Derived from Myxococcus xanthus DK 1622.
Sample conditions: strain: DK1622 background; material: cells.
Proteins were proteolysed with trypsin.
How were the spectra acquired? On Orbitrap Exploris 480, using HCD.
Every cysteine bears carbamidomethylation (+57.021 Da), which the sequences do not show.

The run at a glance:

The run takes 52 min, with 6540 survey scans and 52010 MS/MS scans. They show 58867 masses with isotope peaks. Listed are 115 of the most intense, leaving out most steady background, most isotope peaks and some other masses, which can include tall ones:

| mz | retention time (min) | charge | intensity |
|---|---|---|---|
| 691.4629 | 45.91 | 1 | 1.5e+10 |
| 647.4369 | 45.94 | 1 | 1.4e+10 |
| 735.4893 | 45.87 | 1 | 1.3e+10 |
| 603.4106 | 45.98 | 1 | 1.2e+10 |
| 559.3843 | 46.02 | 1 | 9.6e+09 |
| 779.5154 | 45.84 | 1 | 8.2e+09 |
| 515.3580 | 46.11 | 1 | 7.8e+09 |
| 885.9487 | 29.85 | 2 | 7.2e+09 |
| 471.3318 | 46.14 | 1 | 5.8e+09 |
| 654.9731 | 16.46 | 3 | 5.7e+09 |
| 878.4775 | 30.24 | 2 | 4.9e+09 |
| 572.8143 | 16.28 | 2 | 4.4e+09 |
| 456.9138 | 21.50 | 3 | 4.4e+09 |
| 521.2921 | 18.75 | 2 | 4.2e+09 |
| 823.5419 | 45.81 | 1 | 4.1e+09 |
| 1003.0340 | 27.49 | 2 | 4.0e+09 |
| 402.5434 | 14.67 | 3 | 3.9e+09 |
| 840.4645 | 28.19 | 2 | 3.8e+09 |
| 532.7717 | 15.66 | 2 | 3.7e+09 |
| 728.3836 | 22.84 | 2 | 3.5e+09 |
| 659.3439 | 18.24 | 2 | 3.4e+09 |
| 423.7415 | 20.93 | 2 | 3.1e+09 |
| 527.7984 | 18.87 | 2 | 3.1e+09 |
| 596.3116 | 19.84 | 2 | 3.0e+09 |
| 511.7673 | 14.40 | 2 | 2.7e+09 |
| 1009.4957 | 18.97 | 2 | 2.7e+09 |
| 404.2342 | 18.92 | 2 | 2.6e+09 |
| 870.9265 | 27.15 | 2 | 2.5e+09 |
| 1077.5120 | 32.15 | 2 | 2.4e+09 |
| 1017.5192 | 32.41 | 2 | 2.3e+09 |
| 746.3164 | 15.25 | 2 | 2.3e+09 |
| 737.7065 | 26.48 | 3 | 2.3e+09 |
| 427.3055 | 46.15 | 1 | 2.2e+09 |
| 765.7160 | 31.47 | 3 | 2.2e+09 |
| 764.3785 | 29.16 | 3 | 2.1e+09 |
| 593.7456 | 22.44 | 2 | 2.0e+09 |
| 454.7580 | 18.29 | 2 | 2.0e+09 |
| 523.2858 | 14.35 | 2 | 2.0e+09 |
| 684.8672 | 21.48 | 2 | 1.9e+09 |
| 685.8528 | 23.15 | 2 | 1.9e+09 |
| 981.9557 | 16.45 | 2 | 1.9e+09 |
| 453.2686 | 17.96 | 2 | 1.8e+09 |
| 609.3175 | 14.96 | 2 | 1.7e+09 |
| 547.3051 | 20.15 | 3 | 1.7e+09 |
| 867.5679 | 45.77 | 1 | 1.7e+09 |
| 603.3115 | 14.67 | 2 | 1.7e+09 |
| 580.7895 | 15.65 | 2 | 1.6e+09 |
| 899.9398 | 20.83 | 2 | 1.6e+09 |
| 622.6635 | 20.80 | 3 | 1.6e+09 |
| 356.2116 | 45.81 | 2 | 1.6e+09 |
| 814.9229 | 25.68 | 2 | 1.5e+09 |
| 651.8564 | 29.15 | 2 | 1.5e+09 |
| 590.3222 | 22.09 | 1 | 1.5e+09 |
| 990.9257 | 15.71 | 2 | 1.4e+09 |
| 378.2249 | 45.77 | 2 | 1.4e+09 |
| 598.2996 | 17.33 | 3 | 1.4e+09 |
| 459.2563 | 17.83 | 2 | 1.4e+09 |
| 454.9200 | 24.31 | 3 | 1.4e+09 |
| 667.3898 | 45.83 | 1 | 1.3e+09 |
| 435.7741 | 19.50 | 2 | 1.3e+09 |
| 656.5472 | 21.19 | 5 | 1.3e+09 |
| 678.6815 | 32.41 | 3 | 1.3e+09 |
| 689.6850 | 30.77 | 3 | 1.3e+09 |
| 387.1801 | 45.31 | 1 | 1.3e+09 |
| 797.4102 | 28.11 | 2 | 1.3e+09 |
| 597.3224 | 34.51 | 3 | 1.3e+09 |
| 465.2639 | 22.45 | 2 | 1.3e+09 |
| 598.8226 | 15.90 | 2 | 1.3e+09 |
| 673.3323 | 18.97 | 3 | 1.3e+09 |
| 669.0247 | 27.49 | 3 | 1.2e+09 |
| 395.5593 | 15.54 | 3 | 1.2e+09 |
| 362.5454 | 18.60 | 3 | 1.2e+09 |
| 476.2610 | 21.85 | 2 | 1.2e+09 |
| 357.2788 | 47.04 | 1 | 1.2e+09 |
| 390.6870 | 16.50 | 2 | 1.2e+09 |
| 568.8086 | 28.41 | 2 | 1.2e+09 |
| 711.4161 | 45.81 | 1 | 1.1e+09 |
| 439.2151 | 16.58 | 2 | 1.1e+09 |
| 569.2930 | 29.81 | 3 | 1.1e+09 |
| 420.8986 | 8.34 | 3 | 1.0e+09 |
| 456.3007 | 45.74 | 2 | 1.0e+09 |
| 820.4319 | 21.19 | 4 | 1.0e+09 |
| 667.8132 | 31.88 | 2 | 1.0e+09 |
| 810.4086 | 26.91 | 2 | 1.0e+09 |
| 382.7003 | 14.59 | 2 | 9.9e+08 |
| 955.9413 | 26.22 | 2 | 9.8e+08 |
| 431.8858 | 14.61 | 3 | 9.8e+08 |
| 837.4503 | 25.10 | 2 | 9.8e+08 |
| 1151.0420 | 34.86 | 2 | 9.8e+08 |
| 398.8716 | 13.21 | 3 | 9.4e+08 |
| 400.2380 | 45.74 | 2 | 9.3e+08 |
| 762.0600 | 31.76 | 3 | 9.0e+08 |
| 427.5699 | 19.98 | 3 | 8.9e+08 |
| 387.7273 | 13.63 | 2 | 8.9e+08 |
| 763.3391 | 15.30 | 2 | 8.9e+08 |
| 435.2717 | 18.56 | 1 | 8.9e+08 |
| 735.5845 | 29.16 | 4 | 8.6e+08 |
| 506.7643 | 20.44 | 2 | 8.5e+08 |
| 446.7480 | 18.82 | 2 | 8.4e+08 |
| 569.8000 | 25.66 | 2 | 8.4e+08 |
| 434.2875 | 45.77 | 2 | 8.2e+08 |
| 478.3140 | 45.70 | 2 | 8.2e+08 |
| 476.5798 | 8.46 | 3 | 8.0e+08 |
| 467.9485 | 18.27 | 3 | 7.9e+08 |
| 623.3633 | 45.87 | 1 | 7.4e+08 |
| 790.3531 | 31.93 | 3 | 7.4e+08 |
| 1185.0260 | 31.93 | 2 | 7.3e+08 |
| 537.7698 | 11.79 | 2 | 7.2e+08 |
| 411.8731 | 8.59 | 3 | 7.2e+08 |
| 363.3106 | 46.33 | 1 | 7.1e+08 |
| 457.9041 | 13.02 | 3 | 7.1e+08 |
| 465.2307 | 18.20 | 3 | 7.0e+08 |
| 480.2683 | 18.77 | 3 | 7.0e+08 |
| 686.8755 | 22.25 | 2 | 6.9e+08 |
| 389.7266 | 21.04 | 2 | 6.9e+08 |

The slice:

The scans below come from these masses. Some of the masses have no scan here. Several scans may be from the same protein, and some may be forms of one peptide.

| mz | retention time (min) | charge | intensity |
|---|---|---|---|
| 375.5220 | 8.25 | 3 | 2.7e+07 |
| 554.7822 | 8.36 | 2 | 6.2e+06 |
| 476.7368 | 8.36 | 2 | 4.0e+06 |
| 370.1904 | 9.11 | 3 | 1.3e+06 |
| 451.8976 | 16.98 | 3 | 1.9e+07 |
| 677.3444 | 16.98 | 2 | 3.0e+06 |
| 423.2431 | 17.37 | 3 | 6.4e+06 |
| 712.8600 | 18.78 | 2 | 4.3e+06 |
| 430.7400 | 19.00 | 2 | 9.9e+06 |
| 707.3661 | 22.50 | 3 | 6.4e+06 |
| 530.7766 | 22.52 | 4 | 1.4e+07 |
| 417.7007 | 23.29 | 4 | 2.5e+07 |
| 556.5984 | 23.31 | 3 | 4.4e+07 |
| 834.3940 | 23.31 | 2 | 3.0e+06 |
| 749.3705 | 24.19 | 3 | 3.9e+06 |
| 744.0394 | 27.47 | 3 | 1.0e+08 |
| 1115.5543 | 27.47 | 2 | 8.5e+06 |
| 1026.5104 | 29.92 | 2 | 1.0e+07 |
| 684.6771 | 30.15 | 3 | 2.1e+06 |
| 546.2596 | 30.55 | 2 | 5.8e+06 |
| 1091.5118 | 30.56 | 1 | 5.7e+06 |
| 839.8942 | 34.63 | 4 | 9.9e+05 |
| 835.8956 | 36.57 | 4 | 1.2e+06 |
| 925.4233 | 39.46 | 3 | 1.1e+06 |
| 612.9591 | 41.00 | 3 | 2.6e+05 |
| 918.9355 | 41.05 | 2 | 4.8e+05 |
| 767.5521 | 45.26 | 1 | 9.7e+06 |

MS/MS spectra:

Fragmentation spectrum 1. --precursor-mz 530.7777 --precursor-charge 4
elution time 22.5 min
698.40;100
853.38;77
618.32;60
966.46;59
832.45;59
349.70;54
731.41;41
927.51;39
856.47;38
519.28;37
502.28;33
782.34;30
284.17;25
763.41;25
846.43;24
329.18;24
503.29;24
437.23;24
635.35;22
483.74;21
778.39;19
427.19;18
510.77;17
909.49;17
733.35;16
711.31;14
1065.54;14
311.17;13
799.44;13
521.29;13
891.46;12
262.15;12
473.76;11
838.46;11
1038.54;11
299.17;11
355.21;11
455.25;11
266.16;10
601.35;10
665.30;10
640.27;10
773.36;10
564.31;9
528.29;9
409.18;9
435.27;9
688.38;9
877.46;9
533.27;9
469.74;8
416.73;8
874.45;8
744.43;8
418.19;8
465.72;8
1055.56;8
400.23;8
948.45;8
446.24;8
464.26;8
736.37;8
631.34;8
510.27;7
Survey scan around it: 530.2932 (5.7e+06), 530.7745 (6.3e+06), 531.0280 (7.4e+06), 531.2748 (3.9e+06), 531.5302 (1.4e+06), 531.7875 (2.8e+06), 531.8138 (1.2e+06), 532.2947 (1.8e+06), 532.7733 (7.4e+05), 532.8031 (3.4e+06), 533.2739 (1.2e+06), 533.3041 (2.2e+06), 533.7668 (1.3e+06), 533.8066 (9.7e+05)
Assigned peaks:
* 284.17 = y2 +HK
* 355.21 = y3 +A
* 502.28 = y4 +F
* 601.35 = y5 +V
* 698.40 = y6 +P
* 349.70 = y6++
* 799.44 = y7 +T
* 400.23 = y7++
* 856.47 = y8 +G
* 927.51 = y9 +A
* 464.26 = y9++
* 1055.56 = y10 +Q
* 528.29 = y10++
* 640.27 = b6
* 711.31 = b7 +A
* 782.34 = b8 +A
* 853.38 = b9 +A
* 427.19 = b9++
* 966.46 = b10 +L
* 483.74 = b10++
* 1065.54 = b11 +V
* 533.27 = b11++
* 266.16 = y2-H2O
* 838.46 = y8-H2O
* 909.49 = y9-H2O
* 455.25 = y9-H2O++
* 1038.54 = y10-NH3
* 519.28 = y10-H2O++
* 418.19 = b9-H2O++
* 948.45 = b10-H2O
* 874.45 = b18-H2O++
* 299.17 = VQA internal
Likeliest peptide: STQDHAAAALVQAGTPVFAHK, 0.99

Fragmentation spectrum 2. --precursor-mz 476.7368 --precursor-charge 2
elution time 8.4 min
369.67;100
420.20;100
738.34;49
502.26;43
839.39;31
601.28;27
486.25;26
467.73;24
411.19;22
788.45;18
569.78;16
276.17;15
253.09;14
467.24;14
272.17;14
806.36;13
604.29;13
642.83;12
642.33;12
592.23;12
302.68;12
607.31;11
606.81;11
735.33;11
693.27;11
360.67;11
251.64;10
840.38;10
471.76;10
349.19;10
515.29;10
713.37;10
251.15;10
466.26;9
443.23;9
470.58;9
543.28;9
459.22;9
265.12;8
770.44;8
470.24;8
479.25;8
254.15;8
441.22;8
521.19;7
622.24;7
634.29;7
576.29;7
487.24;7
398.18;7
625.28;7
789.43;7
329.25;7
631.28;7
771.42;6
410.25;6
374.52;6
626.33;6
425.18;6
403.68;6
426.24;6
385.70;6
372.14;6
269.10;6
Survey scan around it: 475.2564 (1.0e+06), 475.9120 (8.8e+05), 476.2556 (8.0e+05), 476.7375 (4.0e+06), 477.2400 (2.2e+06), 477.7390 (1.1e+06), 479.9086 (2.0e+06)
Assigned peaks:
* 349.19 = y3 +MAK
* 486.25 = y4 +H
* 601.28 = y5 +D
* 738.34 = y6 +H
* 369.67 = y6++
* 839.39 = y7 +T
* 420.20 = y7++
* 604.29 = b5
* 735.33 = b6 +M
* 806.36 = b7 +A
* 403.68 = b7++
* 360.67 = y6-H2O++
* 411.19 = y7-H2O++
* 576.29 = a5
* 467.73 = precursor-H2O++
* 253.09 = HD internal
* 269.10 = HM internal
* 521.19 = HDHM internal
Likeliest peptide: ITHDHMAK, 0.99

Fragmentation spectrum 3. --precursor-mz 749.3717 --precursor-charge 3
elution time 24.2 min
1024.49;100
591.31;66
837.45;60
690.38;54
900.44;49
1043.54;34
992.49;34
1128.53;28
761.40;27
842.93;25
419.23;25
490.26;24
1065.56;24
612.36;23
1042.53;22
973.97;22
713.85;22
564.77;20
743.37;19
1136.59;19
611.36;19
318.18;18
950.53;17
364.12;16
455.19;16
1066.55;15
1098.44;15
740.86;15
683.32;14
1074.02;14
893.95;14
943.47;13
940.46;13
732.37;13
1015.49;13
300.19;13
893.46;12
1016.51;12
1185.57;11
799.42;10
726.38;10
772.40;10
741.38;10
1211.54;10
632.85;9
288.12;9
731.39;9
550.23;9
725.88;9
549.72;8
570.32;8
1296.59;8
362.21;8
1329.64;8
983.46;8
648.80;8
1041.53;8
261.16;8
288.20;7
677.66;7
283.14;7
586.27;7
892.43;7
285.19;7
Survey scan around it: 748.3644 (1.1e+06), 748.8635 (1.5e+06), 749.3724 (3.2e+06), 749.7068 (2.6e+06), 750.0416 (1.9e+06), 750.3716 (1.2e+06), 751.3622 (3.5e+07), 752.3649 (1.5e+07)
Assigned peaks:
* 261.16 = y2 +NK
* 318.18 = y3 +G
* 419.23 = y4 +T
* 490.26 = y5 +A
* 591.31 = y6 +T
* 690.38 = y7 +V
* 837.45 = y8 +F
* 950.53 = y9 +I
* 1065.56 = y10 +D
* 1136.59 = y11 +A
* 632.85 = y12++ +K
* 725.88 = y14++ +AD
* 761.40 = y15++ +A
* 842.93 = y16++ +Y
* 900.44 = y17++ +D
* 973.97 = y18++ +M[Oxidation]
* 1024.49 = y19++ +T
* 683.32 = y19+++
* 1074.02 = y20++ +V
* 300.19 = b3 +VVT
* 648.80 = b12++
* 992.49 = y19-CH4SO++
* 1015.49 = y19-H2O++
* 743.37 = precursor-H2O+++
* 364.12 = TM[Oxidation]D internal
* 726.38 = y14++ isotope
Likeliest peptide: VVTM[Oxidation]DYAADKADIFVTATGNK, 0.99

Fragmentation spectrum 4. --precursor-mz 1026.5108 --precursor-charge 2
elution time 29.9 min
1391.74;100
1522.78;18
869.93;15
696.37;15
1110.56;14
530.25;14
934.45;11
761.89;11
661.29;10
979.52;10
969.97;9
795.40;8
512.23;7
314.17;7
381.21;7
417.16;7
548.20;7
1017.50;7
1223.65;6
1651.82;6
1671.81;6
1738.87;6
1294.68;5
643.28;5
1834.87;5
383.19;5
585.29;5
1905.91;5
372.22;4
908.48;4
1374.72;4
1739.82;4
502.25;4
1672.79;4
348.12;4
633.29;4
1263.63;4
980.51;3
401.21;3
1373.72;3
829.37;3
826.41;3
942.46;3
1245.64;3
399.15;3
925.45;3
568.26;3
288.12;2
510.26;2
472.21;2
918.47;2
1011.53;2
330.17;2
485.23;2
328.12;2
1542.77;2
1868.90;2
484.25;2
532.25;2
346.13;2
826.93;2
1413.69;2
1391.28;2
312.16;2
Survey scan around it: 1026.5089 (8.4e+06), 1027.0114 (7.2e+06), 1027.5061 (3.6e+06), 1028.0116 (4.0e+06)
Assigned peaks:
* 381.21 = y3 +YAK
* 510.26 = y4 +E
* 795.40 = y6 +RE
* 908.48 = y7 +I
* 979.52 = y8 +A
* 1110.56 = y9 +M
* 1223.65 = y10 +L
* 1294.68 = y11 +A
* 1391.74 = y12 +P
* 696.37 = y12++
* 1522.78 = y13 +M
* 761.89 = y13++
* 1651.82 = y14 +E
* 826.41 = y14++
* 1738.87 = y15 +S
* 869.93 = y15++
* 934.45 = y16++ +E
* 969.97 = y17++ +A
* 314.17 = b3 +IAE
* 401.21 = b4 +S
* 530.25 = b5 +E
* 661.29 = b6 +M
* 829.37 = b8 +PA
* 942.46 = b9 +L
* 1542.77 = b14
* 1671.81 = b15 +E
* 1834.87 = b16 +Y
* 1905.91 = b17 +A
* 1373.72 = y12-H2O
* 1374.72 = y12-NH3
* 925.45 = y16-H2O++
* 383.19 = b4-H2O
* 512.23 = b5-H2O
* 643.28 = b6-H2O
* 502.25 = a5
* 633.29 = a6
* 1017.50 = precursor-H2O++
* 288.12 = AES internal
* 328.12 = ESE-H2O internal
* 346.13 = ESE internal
* 348.12 = SEM internal
Likeliest peptide: IAESEMPALMAIREEYAK, 0.99

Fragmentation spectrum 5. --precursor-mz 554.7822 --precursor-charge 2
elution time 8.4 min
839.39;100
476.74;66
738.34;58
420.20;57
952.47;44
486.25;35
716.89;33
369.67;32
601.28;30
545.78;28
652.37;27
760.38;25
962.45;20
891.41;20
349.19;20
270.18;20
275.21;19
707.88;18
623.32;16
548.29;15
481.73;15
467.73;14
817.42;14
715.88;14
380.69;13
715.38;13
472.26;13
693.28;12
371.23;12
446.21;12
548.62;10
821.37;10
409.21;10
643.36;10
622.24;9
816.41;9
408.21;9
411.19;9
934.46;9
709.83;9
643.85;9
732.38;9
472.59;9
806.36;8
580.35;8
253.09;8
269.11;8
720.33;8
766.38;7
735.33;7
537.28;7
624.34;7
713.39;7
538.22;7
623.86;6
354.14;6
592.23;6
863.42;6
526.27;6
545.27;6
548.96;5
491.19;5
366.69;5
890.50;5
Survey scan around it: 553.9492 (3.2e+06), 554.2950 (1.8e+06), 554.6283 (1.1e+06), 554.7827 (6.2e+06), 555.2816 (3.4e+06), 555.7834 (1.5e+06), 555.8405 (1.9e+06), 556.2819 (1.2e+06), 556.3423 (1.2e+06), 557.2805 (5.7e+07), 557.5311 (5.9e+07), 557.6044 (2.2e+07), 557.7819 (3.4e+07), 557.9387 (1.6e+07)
Relative to scan 2, the neutral mass is about 156.09 Da heavier. Shared peaks include that scan's y3, y4, y5, y6, y6++, y7 and y7++. Moved by the same mass, divided by the ion's charge: that scan's b5 to 760.38 (b7 here), b6 to 891.41 (b8 here), b7 to 962.45 (b9 here), b7++ to 481.73 (b9++ here).
Assigned peaks:
* 349.19 = y3 +MAK
* 486.25 = y4 +H
* 601.28 = y5 +D
* 738.34 = y6 +H
* 369.67 = y6++
* 839.39 = y7 +T
* 420.20 = y7++
* 952.47 = y8 +I
* 476.74 = y8++
* 526.27 = y9++ +V
* 270.18 = b3 +GVI
* 371.23 = b4 +T
* 623.32 = b6 +HD
* 760.38 = b7 +H
* 380.69 = b7++
* 891.41 = b8 +M
* 446.21 = b8++
* 962.45 = b9 +A
* 481.73 = b9++
* 720.33 = y6-H2O
* 821.37 = y7-H2O
* 411.19 = y7-H2O++
* 934.46 = y8-H2O
* 467.73 = y8-H2O++
* 732.38 = a7
* 545.78 = precursor-H2O++
* 253.09 = HD internal
* 269.11 = HM internal
Likeliest peptide: GVITHDHMAK, 0.99

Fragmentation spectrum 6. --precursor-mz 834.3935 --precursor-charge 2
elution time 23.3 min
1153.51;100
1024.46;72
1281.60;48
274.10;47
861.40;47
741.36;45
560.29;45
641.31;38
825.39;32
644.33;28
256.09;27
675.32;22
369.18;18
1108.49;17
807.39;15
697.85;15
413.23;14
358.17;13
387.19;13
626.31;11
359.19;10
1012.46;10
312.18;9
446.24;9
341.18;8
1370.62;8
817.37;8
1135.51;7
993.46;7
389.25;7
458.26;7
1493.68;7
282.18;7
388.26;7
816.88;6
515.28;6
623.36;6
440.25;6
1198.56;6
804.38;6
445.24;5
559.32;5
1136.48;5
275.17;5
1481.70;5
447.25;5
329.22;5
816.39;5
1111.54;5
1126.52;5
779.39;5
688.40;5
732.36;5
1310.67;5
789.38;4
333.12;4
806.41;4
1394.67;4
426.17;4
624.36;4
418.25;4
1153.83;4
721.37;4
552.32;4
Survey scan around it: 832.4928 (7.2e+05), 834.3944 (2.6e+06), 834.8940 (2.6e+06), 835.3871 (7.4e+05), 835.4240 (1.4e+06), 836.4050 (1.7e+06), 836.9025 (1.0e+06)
Assigned peaks:
* 312.18 = y2 +HR
* 413.23 = y3 +T
* 560.29 = y4 +F
* 675.32 = y5 +D
* 861.40 = y6 +W
* 1024.46 = y7 +Y
* 1153.51 = y8 +E
* 1281.60 = y9 +K
* 641.31 = y9++
* 1394.67 = y10 +L
* 697.85 = y10++
* 1481.70 = y11 +S
* 741.36 = y11++
* 274.10 = b3 +GES
* 387.19 = b4 +L
* 515.28 = b5 +K
* 644.33 = b6 +E
* 807.39 = b7 +Y
* 993.46 = b8 +W
* 1108.49 = b9 +D
* 1493.68 = b12 +FTH
* 1135.51 = y8-H2O
* 1136.48 = y8-NH3
* 732.36 = y11-H2O++
* 256.09 = b3-H2O
* 369.18 = b4-H2O
* 626.31 = b6-H2O
* 789.38 = b7-H2O
* 359.19 = a4
* 779.39 = a7
* 825.39 = precursor-H2O++
* 329.22 = SLK internal
Likeliest peptide: GESLKEYWDFTHR, 0.99

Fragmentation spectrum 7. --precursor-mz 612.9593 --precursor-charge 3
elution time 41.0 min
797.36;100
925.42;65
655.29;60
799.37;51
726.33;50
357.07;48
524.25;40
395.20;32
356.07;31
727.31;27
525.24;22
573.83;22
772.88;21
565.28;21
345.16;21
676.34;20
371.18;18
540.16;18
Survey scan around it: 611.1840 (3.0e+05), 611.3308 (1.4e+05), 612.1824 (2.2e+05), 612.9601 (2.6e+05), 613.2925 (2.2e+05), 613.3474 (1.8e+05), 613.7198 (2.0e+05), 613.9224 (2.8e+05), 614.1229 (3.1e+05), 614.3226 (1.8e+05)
Assigned peaks:
* 395.20 = y3 +GYR
* 524.25 = y4 +E
* 655.29 = y5 +M
* 726.33 = y6 +A
* 797.36 = y7 +A
* 925.42 = y8 +Q
* 799.37 = b7
* 345.16 = ICA internal
* 371.18 = PIC internal
Likeliest peptide: EIDPICALQAAMEGYR, 0.90

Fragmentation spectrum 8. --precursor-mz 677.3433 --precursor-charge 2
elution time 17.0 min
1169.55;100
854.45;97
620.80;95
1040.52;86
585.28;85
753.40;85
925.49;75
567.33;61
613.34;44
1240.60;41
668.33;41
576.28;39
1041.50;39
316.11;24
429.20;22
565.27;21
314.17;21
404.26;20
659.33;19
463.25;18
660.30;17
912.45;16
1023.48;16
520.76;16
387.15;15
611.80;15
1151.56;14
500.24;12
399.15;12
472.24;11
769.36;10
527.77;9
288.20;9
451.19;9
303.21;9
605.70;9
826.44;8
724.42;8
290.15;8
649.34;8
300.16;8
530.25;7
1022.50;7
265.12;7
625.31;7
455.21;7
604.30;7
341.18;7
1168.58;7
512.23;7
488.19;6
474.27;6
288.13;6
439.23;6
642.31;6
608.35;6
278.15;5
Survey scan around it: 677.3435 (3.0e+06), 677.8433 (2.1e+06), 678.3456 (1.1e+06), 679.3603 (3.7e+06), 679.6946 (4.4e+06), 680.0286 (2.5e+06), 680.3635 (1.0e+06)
Assigned peaks:
* 303.21 = y2 +RK
* 404.26 = y3 +T
* 567.33 = y4 +Y
* 753.40 = y5 +W
* 854.45 = y6 +T
* 925.49 = y7 +A
* 463.25 = y7++
* 1040.52 = y8 +D
* 520.76 = y8++
* 1169.55 = y9 +E
* 585.28 = y9++
* 1240.60 = y10 +A
* 620.80 = y10++
* 314.17 = b3 +LAE
* 429.20 = b4 +D
* 500.24 = b5 +A
* 1022.50 = y8-H2O
* 1023.48 = y8-NH3
* 1151.56 = y9-H2O
* 576.28 = y9-H2O++
* 611.80 = y10-H2O++
* 769.36 = b7-H2O
* 472.24 = a5
* 668.33 = precursor-H2O++
* 265.12 = YT internal
* 316.11 = AED internal
* 387.15 = AEDA internal
Likeliest peptide: LAEDATWYTRK, 0.99

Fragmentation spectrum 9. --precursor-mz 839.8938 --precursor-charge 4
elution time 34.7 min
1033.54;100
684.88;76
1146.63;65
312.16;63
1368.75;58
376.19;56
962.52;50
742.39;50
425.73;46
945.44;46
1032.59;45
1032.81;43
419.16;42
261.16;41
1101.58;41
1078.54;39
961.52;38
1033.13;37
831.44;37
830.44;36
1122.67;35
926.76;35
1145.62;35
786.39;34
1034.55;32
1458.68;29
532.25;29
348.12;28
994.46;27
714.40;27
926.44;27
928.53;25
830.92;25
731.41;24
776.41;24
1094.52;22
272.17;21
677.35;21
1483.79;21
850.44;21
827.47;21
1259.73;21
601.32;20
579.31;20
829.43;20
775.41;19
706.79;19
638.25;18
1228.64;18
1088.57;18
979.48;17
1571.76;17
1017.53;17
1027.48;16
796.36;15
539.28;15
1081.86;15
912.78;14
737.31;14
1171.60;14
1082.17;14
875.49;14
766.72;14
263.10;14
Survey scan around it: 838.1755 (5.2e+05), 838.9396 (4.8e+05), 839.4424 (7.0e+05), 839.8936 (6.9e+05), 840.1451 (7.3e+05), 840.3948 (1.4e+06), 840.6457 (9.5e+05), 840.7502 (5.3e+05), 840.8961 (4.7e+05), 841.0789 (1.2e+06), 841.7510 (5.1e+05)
Assigned peaks:
* 601.32 = y5
* 714.40 = y6 +L
* 827.47 = y7 +L
* 928.53 = y8 +T
* 1171.60 = y11 +GDA
* 1228.64 = y12 +G
* 1458.68 = y14 +DD
* 1571.76 = y15 +L
* 786.39 = y15++
* 926.44 = y27+++
* 945.44 = y28+++ +G
* 994.46 = y29+++ +F
* 1032.81 = y30+++ +D
* 261.16 = b2 +IF
* 376.19 = b3 +D
Likeliest peptide: IFDFGPAGSDHEGPNMILDDGGDATLLM[Oxidation]HLGK, 0.90

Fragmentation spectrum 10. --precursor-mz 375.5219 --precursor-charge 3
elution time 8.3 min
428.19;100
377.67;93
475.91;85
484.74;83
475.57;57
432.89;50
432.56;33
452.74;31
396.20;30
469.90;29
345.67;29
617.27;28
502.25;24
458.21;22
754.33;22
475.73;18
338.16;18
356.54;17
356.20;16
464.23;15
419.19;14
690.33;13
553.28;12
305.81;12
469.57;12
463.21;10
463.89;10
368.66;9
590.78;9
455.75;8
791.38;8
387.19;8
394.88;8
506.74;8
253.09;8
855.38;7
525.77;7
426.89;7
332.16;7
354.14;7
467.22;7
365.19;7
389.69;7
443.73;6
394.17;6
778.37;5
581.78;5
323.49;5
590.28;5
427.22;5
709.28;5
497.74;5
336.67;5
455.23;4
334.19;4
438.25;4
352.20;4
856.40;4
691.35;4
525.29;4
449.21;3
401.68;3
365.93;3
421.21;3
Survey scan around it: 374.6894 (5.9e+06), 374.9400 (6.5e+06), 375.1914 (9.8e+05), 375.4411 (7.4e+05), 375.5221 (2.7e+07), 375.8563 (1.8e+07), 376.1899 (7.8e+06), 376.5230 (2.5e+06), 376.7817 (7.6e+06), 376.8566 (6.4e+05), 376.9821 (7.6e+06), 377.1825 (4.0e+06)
Against scan 5, this peptide measures about 15.99 Da heavier. Shifted by that mass, divided by the ion's charge: that scan's y3 to 365.19, y4 to 502.25, y5 to 617.27, y6 to 754.33, y6++ to 377.67.
Assigned peaks:
* 365.19 = y3 +M[Oxidation]AK
* 502.25 = y4 +H
* 617.27 = y5 +D
* 754.33 = y6 +H
* 377.67 = y6++
* 855.38 = y7 +T
* 428.19 = y7++
* 484.74 = y8++ +I
* 323.49 = y8+++
* 553.28 = y5-CH4SO
* 690.33 = y6-CH4SO
* 345.67 = y6-CH4SO++
* 368.66 = y6-H2O++
* 791.38 = y7-CH4SO
* 396.20 = y7-CH4SO++
* 419.19 = y7-H2O++
* 452.74 = y8-CH4SO++
* 475.73 = y8-H2O++
* 334.19 = ITH-H2O internal
* 352.20 = ITH internal
* 354.14 = THD internal
* 467.22 = ITHD internal
Likeliest peptide: GVITHDHM[Oxidation]AK, 0.99

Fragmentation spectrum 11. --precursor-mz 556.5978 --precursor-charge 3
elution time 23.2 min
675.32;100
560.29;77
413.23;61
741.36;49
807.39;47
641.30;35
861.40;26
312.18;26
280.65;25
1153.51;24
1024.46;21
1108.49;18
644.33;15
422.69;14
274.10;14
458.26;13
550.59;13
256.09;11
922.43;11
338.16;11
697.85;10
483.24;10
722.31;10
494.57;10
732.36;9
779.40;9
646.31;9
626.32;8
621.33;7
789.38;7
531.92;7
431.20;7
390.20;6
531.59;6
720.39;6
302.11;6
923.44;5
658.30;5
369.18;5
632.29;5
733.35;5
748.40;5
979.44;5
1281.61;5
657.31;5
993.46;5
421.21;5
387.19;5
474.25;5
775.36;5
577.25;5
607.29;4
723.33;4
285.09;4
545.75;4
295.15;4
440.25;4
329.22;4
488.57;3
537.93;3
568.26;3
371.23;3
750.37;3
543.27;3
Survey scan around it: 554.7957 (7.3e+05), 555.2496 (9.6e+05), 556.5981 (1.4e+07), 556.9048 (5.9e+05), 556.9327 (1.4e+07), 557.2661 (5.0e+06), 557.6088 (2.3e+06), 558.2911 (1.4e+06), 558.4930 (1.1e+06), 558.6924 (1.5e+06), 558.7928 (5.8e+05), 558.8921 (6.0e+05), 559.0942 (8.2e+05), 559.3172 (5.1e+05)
Same neutral mass as scan 6, at another charge and at about the same time. Shared peaks include scan 6's y5, y6, y7, y8, y9, y9++, y10++ and y11++.
Assigned peaks:
* 312.18 = y2 +HR
* 413.23 = y3 +T
* 560.29 = y4 +F
* 280.65 = y4++
* 675.32 = y5 +D
* 338.16 = y5++
* 861.40 = y6 +W
* 431.20 = y6++
* 1024.46 = y7 +Y
* 1153.51 = y8 +E
* 577.25 = y8++
* 1281.61 = y9 +K
* 641.30 = y9++
* 697.85 = y10++ +L
* 741.36 = y11++ +S
* 494.57 = y11+++
* 274.10 = b3 +GES
* 387.19 = b4 +L
* 644.33 = b6 +KE
* 807.39 = b7 +Y
* 993.46 = b8 +W
* 1108.49 = b9 +D
* 295.15 = y2-NH3
* 657.31 = y5-H2O
* 422.69 = y6-NH3++
* 568.26 = y8-H2O++
* 732.36 = y11-H2O++
* 256.09 = b3-H2O
* 369.18 = b4-H2O
* 626.32 = b6-H2O
* 789.38 = b7-H2O
* 545.75 = b9-H2O++
* 550.59 = precursor-H2O+++
* 302.11 = WD internal
* 329.22 = SLK internal
* 371.23 = LKE internal
* 421.21 = KEY internal
* 458.26 = ESLK internal
* 607.29 = KEYW internal
Likeliest peptide: GESLKEYWDFTHR, 0.99

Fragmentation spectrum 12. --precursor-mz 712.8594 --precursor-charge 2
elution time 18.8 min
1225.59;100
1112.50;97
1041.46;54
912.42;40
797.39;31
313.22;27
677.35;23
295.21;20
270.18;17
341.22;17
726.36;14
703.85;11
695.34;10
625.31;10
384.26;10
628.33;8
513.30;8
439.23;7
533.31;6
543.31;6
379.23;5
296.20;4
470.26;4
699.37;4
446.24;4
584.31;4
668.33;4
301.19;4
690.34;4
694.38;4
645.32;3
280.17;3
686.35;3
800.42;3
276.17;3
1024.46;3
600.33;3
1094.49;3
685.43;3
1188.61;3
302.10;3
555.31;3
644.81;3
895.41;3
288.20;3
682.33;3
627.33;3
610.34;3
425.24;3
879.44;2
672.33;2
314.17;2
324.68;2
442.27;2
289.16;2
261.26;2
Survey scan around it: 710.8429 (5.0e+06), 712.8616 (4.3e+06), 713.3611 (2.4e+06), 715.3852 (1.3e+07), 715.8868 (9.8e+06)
Assigned peaks:
* 276.17 = y2 +TR
* 439.23 = y3 +Y
* 625.31 = y4 +W
* 726.36 = y5 +T
* 797.39 = y6 +A
* 912.42 = y7 +D
* 1041.46 = y8 +E
* 1112.50 = y9 +A
* 1225.59 = y10 +L
* 677.35 = y11++ +K
* 313.22 = b3 +AKL
* 384.26 = b4 +A
* 513.30 = b5 +E
* 628.33 = b6 +D
* 699.37 = b7 +A
* 1094.49 = y9-H2O
* 295.21 = b3-H2O
* 296.20 = b3-NH3
* 703.85 = precursor-H2O++
* 314.17 = LAE internal
* 442.27 = KLAE internal
Likeliest peptide: AKLAEDATWYTR, 0.99

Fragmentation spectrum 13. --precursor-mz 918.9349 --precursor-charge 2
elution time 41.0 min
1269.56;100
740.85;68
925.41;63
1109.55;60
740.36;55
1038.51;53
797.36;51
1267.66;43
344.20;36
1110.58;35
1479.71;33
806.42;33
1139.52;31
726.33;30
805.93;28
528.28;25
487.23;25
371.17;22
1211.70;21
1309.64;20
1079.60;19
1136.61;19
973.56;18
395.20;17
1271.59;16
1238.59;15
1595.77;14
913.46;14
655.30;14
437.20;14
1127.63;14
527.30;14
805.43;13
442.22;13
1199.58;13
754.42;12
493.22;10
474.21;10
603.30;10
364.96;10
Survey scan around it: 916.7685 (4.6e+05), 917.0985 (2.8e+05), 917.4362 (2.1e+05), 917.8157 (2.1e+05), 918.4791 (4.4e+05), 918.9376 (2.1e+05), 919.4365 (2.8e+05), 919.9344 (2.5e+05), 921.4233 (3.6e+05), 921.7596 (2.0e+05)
The same neutral mass as scan 7, in a different charge state and at about the same time. The peaks in common include scan 7's y3, y5, y6, y7 and y8.
Assigned peaks:
* 395.20 = y3 +GYR
* 655.30 = y5 +ME
* 726.33 = y6 +A
* 797.36 = y7 +A
* 925.41 = y8 +Q
* 1038.51 = y9 +L
* 1109.55 = y10 +A
* 1269.56 = y11 +C
* 1479.71 = y13 +PI
* 740.36 = y13++
* 437.20 = b4-H2O
* 371.17 = PIC internal
* 740.85 = y13++ isotope
Likeliest peptide: EIDPICALQAAMEGYR, 0.99

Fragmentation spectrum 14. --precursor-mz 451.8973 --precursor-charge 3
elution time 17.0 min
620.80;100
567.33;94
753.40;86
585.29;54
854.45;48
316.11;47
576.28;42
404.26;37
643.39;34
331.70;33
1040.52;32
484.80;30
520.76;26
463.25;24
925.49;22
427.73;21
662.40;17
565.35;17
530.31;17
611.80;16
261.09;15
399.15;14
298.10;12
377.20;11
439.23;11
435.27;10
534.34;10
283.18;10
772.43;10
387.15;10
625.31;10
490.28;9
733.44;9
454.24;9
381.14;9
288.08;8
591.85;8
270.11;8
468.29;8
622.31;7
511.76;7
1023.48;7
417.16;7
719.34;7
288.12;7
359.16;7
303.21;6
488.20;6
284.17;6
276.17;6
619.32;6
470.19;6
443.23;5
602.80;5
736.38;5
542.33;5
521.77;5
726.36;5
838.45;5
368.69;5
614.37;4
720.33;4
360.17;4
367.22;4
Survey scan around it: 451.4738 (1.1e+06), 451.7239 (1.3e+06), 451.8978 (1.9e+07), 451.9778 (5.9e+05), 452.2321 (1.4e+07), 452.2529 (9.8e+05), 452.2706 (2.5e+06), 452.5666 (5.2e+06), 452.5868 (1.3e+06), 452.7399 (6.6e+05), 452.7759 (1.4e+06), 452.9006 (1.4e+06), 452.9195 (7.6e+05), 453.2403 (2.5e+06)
The same neutral mass as scan 8, in a different charge state and at about the same time. Recurring here: scan 8's y5, y6, y7, y7++, y8, y8++, y9++ and y10++.
Assigned peaks:
* 303.21 = y2 +RK
* 404.26 = y3 +T
* 567.33 = y4 +Y
* 284.17 = y4++
* 753.40 = y5 +W
* 377.20 = y5++
* 854.45 = y6 +T
* 427.73 = y6++
* 925.49 = y7 +A
* 463.25 = y7++
* 1040.52 = y8 +D
* 520.76 = y8++
* 585.29 = y9++ +E
* 620.80 = y10++ +A
* 736.38 = y5-NH3
* 368.69 = y5-NH3++
* 454.24 = y7-H2O++
* 1023.48 = y8-NH3
* 511.76 = y8-H2O++
* 576.28 = y9-H2O++
* 611.80 = y10-H2O++
* 298.10 = AED-H2O internal
* 316.11 = AED internal
* 387.15 = AEDA internal
* 417.16 = EDAT internal
Likeliest peptide: LAEDATWYTRK, 0.99

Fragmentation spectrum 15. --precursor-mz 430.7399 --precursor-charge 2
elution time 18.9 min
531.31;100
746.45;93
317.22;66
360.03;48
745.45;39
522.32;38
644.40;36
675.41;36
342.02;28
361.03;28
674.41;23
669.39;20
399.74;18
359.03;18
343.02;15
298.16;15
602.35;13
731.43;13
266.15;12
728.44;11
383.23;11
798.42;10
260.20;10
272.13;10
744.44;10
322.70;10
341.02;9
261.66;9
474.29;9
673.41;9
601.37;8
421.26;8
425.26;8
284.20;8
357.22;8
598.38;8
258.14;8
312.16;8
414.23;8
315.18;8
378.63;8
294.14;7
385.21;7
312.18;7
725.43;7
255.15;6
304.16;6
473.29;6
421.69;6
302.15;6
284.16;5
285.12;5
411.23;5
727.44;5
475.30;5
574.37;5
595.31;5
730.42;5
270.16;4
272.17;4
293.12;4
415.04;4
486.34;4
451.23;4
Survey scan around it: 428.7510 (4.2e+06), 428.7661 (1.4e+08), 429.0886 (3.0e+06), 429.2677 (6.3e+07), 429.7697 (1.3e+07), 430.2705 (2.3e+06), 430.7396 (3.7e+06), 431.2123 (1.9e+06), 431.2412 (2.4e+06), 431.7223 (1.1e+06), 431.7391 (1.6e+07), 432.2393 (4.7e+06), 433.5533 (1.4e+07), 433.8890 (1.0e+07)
Assigned peaks:
* 260.20 = y2 +IK
* 317.22 = y3 +G
* 531.31 = y5 +VD
* 644.40 = y6 +L
* 322.70 = y6++
* 731.43 = y7 +S
* 414.23 = y4-H2O
* 357.22 = y7-H2O++
* 312.16 = b3-H2O
* 272.13 = VDG internal
* 385.21 = LVDG internal
Likeliest peptide: ESLVDGIK, 0.75

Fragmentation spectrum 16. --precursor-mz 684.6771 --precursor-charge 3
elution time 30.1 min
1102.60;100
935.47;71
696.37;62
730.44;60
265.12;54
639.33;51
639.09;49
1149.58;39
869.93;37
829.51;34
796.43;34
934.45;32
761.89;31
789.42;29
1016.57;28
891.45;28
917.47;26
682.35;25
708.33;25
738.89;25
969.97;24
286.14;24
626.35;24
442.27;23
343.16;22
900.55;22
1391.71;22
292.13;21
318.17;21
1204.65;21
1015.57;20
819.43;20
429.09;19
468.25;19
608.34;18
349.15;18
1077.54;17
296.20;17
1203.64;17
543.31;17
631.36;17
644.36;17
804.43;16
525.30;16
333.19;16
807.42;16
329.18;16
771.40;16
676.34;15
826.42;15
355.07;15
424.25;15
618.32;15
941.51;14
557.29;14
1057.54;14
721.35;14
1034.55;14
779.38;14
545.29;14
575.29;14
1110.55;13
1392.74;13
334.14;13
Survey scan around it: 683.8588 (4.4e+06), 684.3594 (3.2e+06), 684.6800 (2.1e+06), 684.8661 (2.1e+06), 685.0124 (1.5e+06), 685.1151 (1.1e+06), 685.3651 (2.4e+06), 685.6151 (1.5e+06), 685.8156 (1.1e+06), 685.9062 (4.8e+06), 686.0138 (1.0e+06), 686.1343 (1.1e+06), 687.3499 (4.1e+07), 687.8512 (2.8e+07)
Same neutral mass as scan 4, at another charge and at about the same time. Shared peaks include scan 4's y9, y12++, y13++, y14++, y15++, y16++ and y17++.
Assigned peaks:
* 1110.55 = y9
* 696.37 = y12++ +PAL
* 761.89 = y13++ +M
* 826.42 = y14++ +E
* 869.93 = y15++ +S
* 934.45 = y16++ +E
* 969.97 = y17++ +A
* 891.45 = y7-NH3
* 639.33 = y11-NH3++
Likeliest peptide: IAESEMPALMAIREEYAK, 0.90
Probably co-isolated: YTSDAVVEEILK/2 at m/z 683.86, with b2 265.12, y5 631.36, y7 829.51, y9 1015.57, y10 1102.60, y11 1203.64

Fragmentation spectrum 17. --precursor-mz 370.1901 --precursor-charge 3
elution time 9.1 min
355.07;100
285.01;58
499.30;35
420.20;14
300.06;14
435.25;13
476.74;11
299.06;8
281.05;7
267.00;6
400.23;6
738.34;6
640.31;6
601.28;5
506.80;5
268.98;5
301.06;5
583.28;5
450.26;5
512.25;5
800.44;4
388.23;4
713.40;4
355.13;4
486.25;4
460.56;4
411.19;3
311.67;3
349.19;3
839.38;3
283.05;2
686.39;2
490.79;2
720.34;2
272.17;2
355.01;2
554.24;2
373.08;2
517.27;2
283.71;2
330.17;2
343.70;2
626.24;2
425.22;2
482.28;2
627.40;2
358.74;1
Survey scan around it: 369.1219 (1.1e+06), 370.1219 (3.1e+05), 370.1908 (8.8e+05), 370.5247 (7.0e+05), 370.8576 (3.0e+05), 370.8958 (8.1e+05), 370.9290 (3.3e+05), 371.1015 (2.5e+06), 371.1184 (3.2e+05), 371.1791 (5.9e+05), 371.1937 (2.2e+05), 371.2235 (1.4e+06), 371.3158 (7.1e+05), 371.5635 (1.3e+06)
Same neutral mass as scan 5, in a different charge state. Shared peaks include that scan's y3, y4, y5, y6, y7, y7++ and y8++.
Assigned peaks:
* 349.19 = y3 +MAK
* 486.25 = y4 +H
* 601.28 = y5 +D
* 738.34 = y6 +H
* 839.38 = y7 +T
* 420.20 = y7++
* 476.74 = y8++ +I
* 411.19 = y7-H2O++
* 517.27 = y9-H2O++
Likeliest peptide: GVITHDHMAK, 0.90

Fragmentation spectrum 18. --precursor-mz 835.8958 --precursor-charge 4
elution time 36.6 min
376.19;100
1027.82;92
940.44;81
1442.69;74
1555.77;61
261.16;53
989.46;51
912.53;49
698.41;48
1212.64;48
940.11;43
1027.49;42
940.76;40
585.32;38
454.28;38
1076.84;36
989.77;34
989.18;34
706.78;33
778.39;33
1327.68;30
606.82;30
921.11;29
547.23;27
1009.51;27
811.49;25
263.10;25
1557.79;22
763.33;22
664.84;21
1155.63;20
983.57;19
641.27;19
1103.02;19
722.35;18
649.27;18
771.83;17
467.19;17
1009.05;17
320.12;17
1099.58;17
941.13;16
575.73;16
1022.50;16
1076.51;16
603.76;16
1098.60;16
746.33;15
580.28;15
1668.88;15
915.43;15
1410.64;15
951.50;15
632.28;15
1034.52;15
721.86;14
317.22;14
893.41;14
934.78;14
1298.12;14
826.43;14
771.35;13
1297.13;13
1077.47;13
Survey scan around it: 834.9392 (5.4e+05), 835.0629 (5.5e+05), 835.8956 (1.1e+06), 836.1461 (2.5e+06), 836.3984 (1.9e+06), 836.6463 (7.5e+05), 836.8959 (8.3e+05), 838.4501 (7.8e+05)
Compared with scan 9, the neutral mass is about 15.99 Da lighter. Recurring here: that scan's b2 and b3. Moved by the same mass: that scan's y5 to 585.32, y6 to 698.41, y7 to 811.49, y8 to 912.53, y11 to 1155.63.
Assigned peaks:
* 317.22 = y3 +LGK
* 454.28 = y4 +H
* 585.32 = y5 +M
* 698.41 = y6 +L
* 811.49 = y7 +L
* 912.53 = y8 +T
* 983.57 = y9 +A
* 1098.60 = y10 +D
* 1155.63 = y11 +G
* 1212.64 = y12 +G
* 606.82 = y12++
* 1327.68 = y13 +D
* 1442.69 = y14 +D
* 721.86 = y14++
* 1555.77 = y15 +L
* 778.39 = y15++
* 1668.88 = y16 +I
* 1034.52 = y20++
* 921.11 = y27+++
* 940.11 = y28+++ +G
* 1027.49 = y30+++ +DF
* 1076.51 = y31+++ +F
* 261.16 = b2 +IF
* 376.19 = b3 +D
* 580.28 = b5 +FG
* 771.35 = b15++
* 893.41 = b17++ +MI
* 826.43 = y16-NH3++
* 263.10 = FD internal
* 320.12 = DFG internal
* 467.19 = FDFG internal
* 940.44 = y28+++ isotope
* 1027.82 = y30+++ isotope
* 1076.84 = y31+++ isotope
Likeliest peptide: IFDFGPAGSDHEGPNMILDDGGDATLLMHLGK, 0.99

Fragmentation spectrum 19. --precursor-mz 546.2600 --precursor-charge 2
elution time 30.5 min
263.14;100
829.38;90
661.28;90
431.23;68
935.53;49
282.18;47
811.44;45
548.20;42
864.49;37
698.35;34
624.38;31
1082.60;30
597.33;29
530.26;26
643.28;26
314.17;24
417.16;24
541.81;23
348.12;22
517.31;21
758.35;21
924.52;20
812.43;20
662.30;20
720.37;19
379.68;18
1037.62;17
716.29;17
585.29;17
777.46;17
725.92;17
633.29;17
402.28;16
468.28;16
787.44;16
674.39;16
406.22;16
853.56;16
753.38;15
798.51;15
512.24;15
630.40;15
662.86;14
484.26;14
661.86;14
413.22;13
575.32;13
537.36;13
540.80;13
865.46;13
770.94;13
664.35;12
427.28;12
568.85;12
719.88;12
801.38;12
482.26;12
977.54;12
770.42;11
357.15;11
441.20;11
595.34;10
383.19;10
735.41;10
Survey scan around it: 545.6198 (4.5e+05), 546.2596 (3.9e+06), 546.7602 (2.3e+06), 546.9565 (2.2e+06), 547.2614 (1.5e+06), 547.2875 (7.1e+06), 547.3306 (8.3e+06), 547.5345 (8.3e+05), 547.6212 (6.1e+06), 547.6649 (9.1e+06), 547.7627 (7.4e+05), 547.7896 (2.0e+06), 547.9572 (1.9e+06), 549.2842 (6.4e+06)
Compared with scan 4, the neutral mass is about 960.50 Da lighter. Shared peaks include scan 4's b3, b6 and b8. Moved by the same mass: that scan's y10 to 263.14 (y2 here), y12 to 431.23 (y4 here).
Assigned peaks:
* 263.14 = y2 +LM
* 431.23 = y4 +PA
* 314.17 = b3 +IAE
* 661.28 = b6 +SEM
* 758.35 = b7 +P
* 829.38 = b8 +A
* 413.22 = y4-H2O
* 383.19 = b4-H2O
* 512.24 = b5-H2O
* 643.28 = b6-H2O
* 633.29 = a6
* 801.38 = a8
* 282.18 = PAL internal
* 348.12 = SEM internal
* 417.16 = AESE internal
Likeliest peptide: IAESEMPALM, 0.99

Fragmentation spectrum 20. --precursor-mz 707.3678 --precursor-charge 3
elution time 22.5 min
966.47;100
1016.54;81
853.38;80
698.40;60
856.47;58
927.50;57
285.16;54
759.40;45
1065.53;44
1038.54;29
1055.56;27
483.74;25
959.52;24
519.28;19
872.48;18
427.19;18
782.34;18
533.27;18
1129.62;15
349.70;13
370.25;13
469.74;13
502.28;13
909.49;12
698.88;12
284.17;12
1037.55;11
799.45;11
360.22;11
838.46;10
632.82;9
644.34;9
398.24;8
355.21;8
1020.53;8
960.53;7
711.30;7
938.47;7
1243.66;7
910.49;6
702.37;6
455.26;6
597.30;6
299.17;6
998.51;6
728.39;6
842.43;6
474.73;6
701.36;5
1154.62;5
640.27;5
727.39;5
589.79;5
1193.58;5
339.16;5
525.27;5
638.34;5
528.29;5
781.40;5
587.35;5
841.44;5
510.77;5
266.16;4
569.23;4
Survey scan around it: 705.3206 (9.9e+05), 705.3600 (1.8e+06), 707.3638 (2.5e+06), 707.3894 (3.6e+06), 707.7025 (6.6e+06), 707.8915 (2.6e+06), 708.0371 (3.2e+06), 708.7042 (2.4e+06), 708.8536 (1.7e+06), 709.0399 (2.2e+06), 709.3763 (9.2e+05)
The same neutral mass as scan 1, at another charge and at about the same time. The peaks in common include that scan's y4, y6, y6++, y7, y8, y9, y10 and y10++.
Assigned peaks:
* 284.17 = y2 +HK
* 355.21 = y3 +A
* 502.28 = y4 +F
* 698.40 = y6 +PV
* 349.70 = y6++
* 799.45 = y7 +T
* 856.47 = y8 +G
* 927.50 = y9 +A
* 1055.56 = y10 +Q
* 528.29 = y10++
* 569.23 = b5
* 640.27 = b6 +A
* 711.30 = b7 +A
* 782.34 = b8 +A
* 853.38 = b9 +A
* 427.19 = b9++
* 966.47 = b10 +L
* 483.74 = b10++
* 1065.53 = b11 +V
* 533.27 = b11++
* 1193.58 = b12 +Q
* 597.30 = b12++
* 632.82 = b13++ +A
* 266.16 = y2-H2O
* 838.46 = y8-H2O
* 909.49 = y9-H2O
* 910.49 = y9-NH3
* 1037.55 = y10-H2O
* 1038.54 = y10-NH3
* 519.28 = y10-H2O++
* 474.73 = b10-H2O++
* 938.47 = a10
* 701.36 = precursor-H2O+++
* 285.16 = AAAA internal
* 299.17 = VQA internal
Likeliest peptide: STQDHAAAALVQAGTPVFAHK, 0.99

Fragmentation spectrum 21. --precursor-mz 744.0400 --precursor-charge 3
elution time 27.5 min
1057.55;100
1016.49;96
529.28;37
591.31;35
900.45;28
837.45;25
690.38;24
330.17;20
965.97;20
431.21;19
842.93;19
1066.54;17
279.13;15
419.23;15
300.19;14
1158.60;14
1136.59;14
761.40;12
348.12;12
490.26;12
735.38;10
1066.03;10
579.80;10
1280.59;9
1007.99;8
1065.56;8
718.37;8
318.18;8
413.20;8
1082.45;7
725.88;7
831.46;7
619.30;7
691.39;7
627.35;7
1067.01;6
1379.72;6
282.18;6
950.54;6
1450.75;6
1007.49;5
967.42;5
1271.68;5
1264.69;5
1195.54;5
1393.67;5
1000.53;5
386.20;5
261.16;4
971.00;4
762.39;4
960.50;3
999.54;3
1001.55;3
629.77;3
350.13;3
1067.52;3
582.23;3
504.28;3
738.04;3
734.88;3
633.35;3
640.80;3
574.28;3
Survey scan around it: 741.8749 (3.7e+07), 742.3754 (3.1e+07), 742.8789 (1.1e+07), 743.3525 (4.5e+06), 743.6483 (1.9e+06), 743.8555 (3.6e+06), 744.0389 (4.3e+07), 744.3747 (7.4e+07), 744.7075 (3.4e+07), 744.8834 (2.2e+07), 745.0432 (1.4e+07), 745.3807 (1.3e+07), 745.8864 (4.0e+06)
Relative to scan 3, this peptide measures about 16.00 Da lighter. The peaks in common include scan 3's y8, y9, y10, y11, y14++, y15++, y16++ and y17++. Moved by the same mass, divided by the ion's charge: scan 3's b12++ to 640.80, y18++ to 965.97, y19++ to 1016.49, y20++ to 1066.03.
Assigned peaks:
* 261.16 = y2 +NK
* 318.18 = y3 +G
* 419.23 = y4 +T
* 490.26 = y5 +A
* 591.31 = y6 +T
* 690.38 = y7 +V
* 837.45 = y8 +F
* 950.54 = y9 +I
* 1065.56 = y10 +D
* 1136.59 = y11 +A
* 1264.69 = y12 +K
* 1379.72 = y13 +D
* 1450.75 = y14 +A
* 725.88 = y14++
* 761.40 = y15++ +A
* 842.93 = y16++ +Y
* 900.45 = y17++ +D
* 965.97 = y18++ +M
* 1016.49 = y19++ +T
* 1066.03 = y20++ +V
* 300.19 = b3 +VVT
* 1280.59 = b12
* 640.80 = b12++
* 1393.67 = b13 +I
* 574.28 = y6-NH3
* 1007.49 = y19-H2O++
* 1007.99 = y19-NH3++
* 282.18 = b3-H2O
* 738.04 = precursor-H2O+++
* 348.12 = TMD internal
* 350.13 = DYA internal
* 1066.54 = y20++ isotope
Likeliest peptide: VVTMDYAADKADIFVTATGNK, 0.99

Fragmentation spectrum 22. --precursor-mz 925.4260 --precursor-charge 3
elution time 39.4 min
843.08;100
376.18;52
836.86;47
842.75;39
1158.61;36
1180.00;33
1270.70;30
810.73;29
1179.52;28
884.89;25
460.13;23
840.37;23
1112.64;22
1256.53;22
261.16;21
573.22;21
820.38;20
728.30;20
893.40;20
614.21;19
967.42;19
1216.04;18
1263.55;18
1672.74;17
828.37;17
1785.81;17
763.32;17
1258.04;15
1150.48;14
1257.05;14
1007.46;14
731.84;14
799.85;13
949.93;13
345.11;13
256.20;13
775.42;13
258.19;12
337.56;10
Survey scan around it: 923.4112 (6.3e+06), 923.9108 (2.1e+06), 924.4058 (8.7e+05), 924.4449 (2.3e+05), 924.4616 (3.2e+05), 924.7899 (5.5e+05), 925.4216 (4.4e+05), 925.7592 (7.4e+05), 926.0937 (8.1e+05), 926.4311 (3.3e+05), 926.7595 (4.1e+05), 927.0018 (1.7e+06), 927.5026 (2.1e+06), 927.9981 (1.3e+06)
Against scan 18, the neutral mass is about 566.30 Da lighter. Shared peaks include that scan's b2, b3 and b17++.
Assigned peaks:
* 261.16 = b2 +IF
* 376.18 = b3 +D
* 1007.46 = b10
* 1672.74 = b16
* 836.86 = b16++
* 1785.81 = b17 +I
* 893.40 = b17++
* 949.93 = b18++ +L
* 1179.52 = b23++
* 884.89 = b17-NH3++
* 1256.53 = b25-H2O++
* 1257.05 = b25-NH3++
* 345.11 = DDGG internal
Likeliest peptide: IFDFGPAGSDHEGPNMILDDGGDATLL, 0.90

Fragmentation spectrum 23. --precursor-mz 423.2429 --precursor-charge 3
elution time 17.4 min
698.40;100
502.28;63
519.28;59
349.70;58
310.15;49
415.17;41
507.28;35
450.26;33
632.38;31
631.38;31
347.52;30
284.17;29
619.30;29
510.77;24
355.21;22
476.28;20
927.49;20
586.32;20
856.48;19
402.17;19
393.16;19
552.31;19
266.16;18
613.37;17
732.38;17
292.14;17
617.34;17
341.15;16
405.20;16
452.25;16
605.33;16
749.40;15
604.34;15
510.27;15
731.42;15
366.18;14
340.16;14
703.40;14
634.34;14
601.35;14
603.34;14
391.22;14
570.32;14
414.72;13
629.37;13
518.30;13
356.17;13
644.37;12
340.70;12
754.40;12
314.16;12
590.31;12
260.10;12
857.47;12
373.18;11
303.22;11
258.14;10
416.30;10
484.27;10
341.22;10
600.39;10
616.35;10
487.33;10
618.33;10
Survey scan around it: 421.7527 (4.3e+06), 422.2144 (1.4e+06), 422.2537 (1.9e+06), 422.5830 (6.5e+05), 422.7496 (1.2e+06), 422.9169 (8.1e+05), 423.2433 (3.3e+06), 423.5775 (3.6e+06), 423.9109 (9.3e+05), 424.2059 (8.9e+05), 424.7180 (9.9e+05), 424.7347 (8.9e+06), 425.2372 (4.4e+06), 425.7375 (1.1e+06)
Against scan 20, the neutral mass is about 852.37 Da lighter. Recurring here: scan 20's y2, y3, y4, y6, y6++, y8 and y9. Shifted by that mass: that scan's b12 to 341.22 (b3 here).
Assigned peaks:
* 284.17 = y2 +HK
* 355.21 = y3 +A
* 502.28 = y4 +F
* 601.35 = y5 +V
* 698.40 = y6 +P
* 349.70 = y6++
* 856.48 = y8 +GT
* 927.49 = y9 +A
* 341.22 = b3 +LVQ
* 570.32 = b6 +AGT
* 266.16 = y2-H2O
* 484.27 = y4-H2O
* 391.22 = y7-H2O++
* 519.28 = y10-H2O++
* 452.25 = b5-NH3
* 552.31 = b6-H2O
* 356.17 = FAH internal
Likeliest peptide: LVQAGTPVFAHK, 0.99

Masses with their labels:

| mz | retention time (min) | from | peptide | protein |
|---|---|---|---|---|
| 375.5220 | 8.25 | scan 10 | GVITHDHM[Oxidation]AK | ahcY |
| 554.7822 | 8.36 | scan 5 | GVITHDHMAK | ahcY |
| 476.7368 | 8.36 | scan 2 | ITHDHMAK | ahcY |
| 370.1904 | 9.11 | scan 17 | GVITHDHMAK | ahcY |
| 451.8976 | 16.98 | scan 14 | LAEDATWYTRK | ahcY |
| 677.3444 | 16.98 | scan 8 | LAEDATWYTRK | ahcY |
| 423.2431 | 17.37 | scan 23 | LVQAGTPVFAHK | ahcY |
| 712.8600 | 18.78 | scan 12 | AKLAEDATWYTR | ahcY |
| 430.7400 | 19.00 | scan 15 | ESLVDGIK (uncertain) | ahcY, if the peptide is right |
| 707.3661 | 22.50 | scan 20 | STQDHAAAALVQAGTPVFAHK | ahcY |
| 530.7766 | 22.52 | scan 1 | STQDHAAAALVQAGTPVFAHK | ahcY |
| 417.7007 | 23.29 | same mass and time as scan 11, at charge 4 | GESLKEYWDFTHR | ahcY |
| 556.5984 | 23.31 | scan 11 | GESLKEYWDFTHR | ahcY |
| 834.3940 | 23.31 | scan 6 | GESLKEYWDFTHR | ahcY |
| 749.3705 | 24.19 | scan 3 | VVTM[Oxidation]DYAADKADIFVTATGNK | ahcY |
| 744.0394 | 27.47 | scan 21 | VVTMDYAADKADIFVTATGNK | ahcY |
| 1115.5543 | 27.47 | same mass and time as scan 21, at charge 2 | VVTMDYAADKADIFVTATGNK | ahcY |
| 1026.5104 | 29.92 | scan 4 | IAESEMPALMAIREEYAK | ahcY |
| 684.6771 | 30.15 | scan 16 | IAESEMPALMAIREEYAK | ahcY |
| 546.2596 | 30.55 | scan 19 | IAESEMPALM | ahcY |
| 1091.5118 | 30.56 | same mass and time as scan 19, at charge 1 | IAESEMPALM | ahcY |
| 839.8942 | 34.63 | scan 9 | IFDFGPAGSDHEGPNMILDDGGDATLLM[Oxidation]HLGK | ahcY |
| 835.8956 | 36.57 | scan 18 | IFDFGPAGSDHEGPNMILDDGGDATLLMHLGK | ahcY |
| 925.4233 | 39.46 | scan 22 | IFDFGPAGSDHEGPNMILDDGGDATLL | ahcY |
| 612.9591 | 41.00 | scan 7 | EIDPICALQAAMEGYR | ahcY |
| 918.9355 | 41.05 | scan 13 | EIDPICALQAAMEGYR | ahcY |
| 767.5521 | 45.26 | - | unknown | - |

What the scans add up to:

- Scans 1, 2, 3, 4, 5, 6, 7, 8, 9, 10, 11, 12, 13, 14, 16, 17, 18, 19, 20, 21, 22 and 23: 13 peptides of Adenosylhomocysteinase (ahcY, Q1CY84). These scans cover residues 29-46, 88-153, 179-191 and 288-334 of its 476 residues. Scan 15 may belong here too.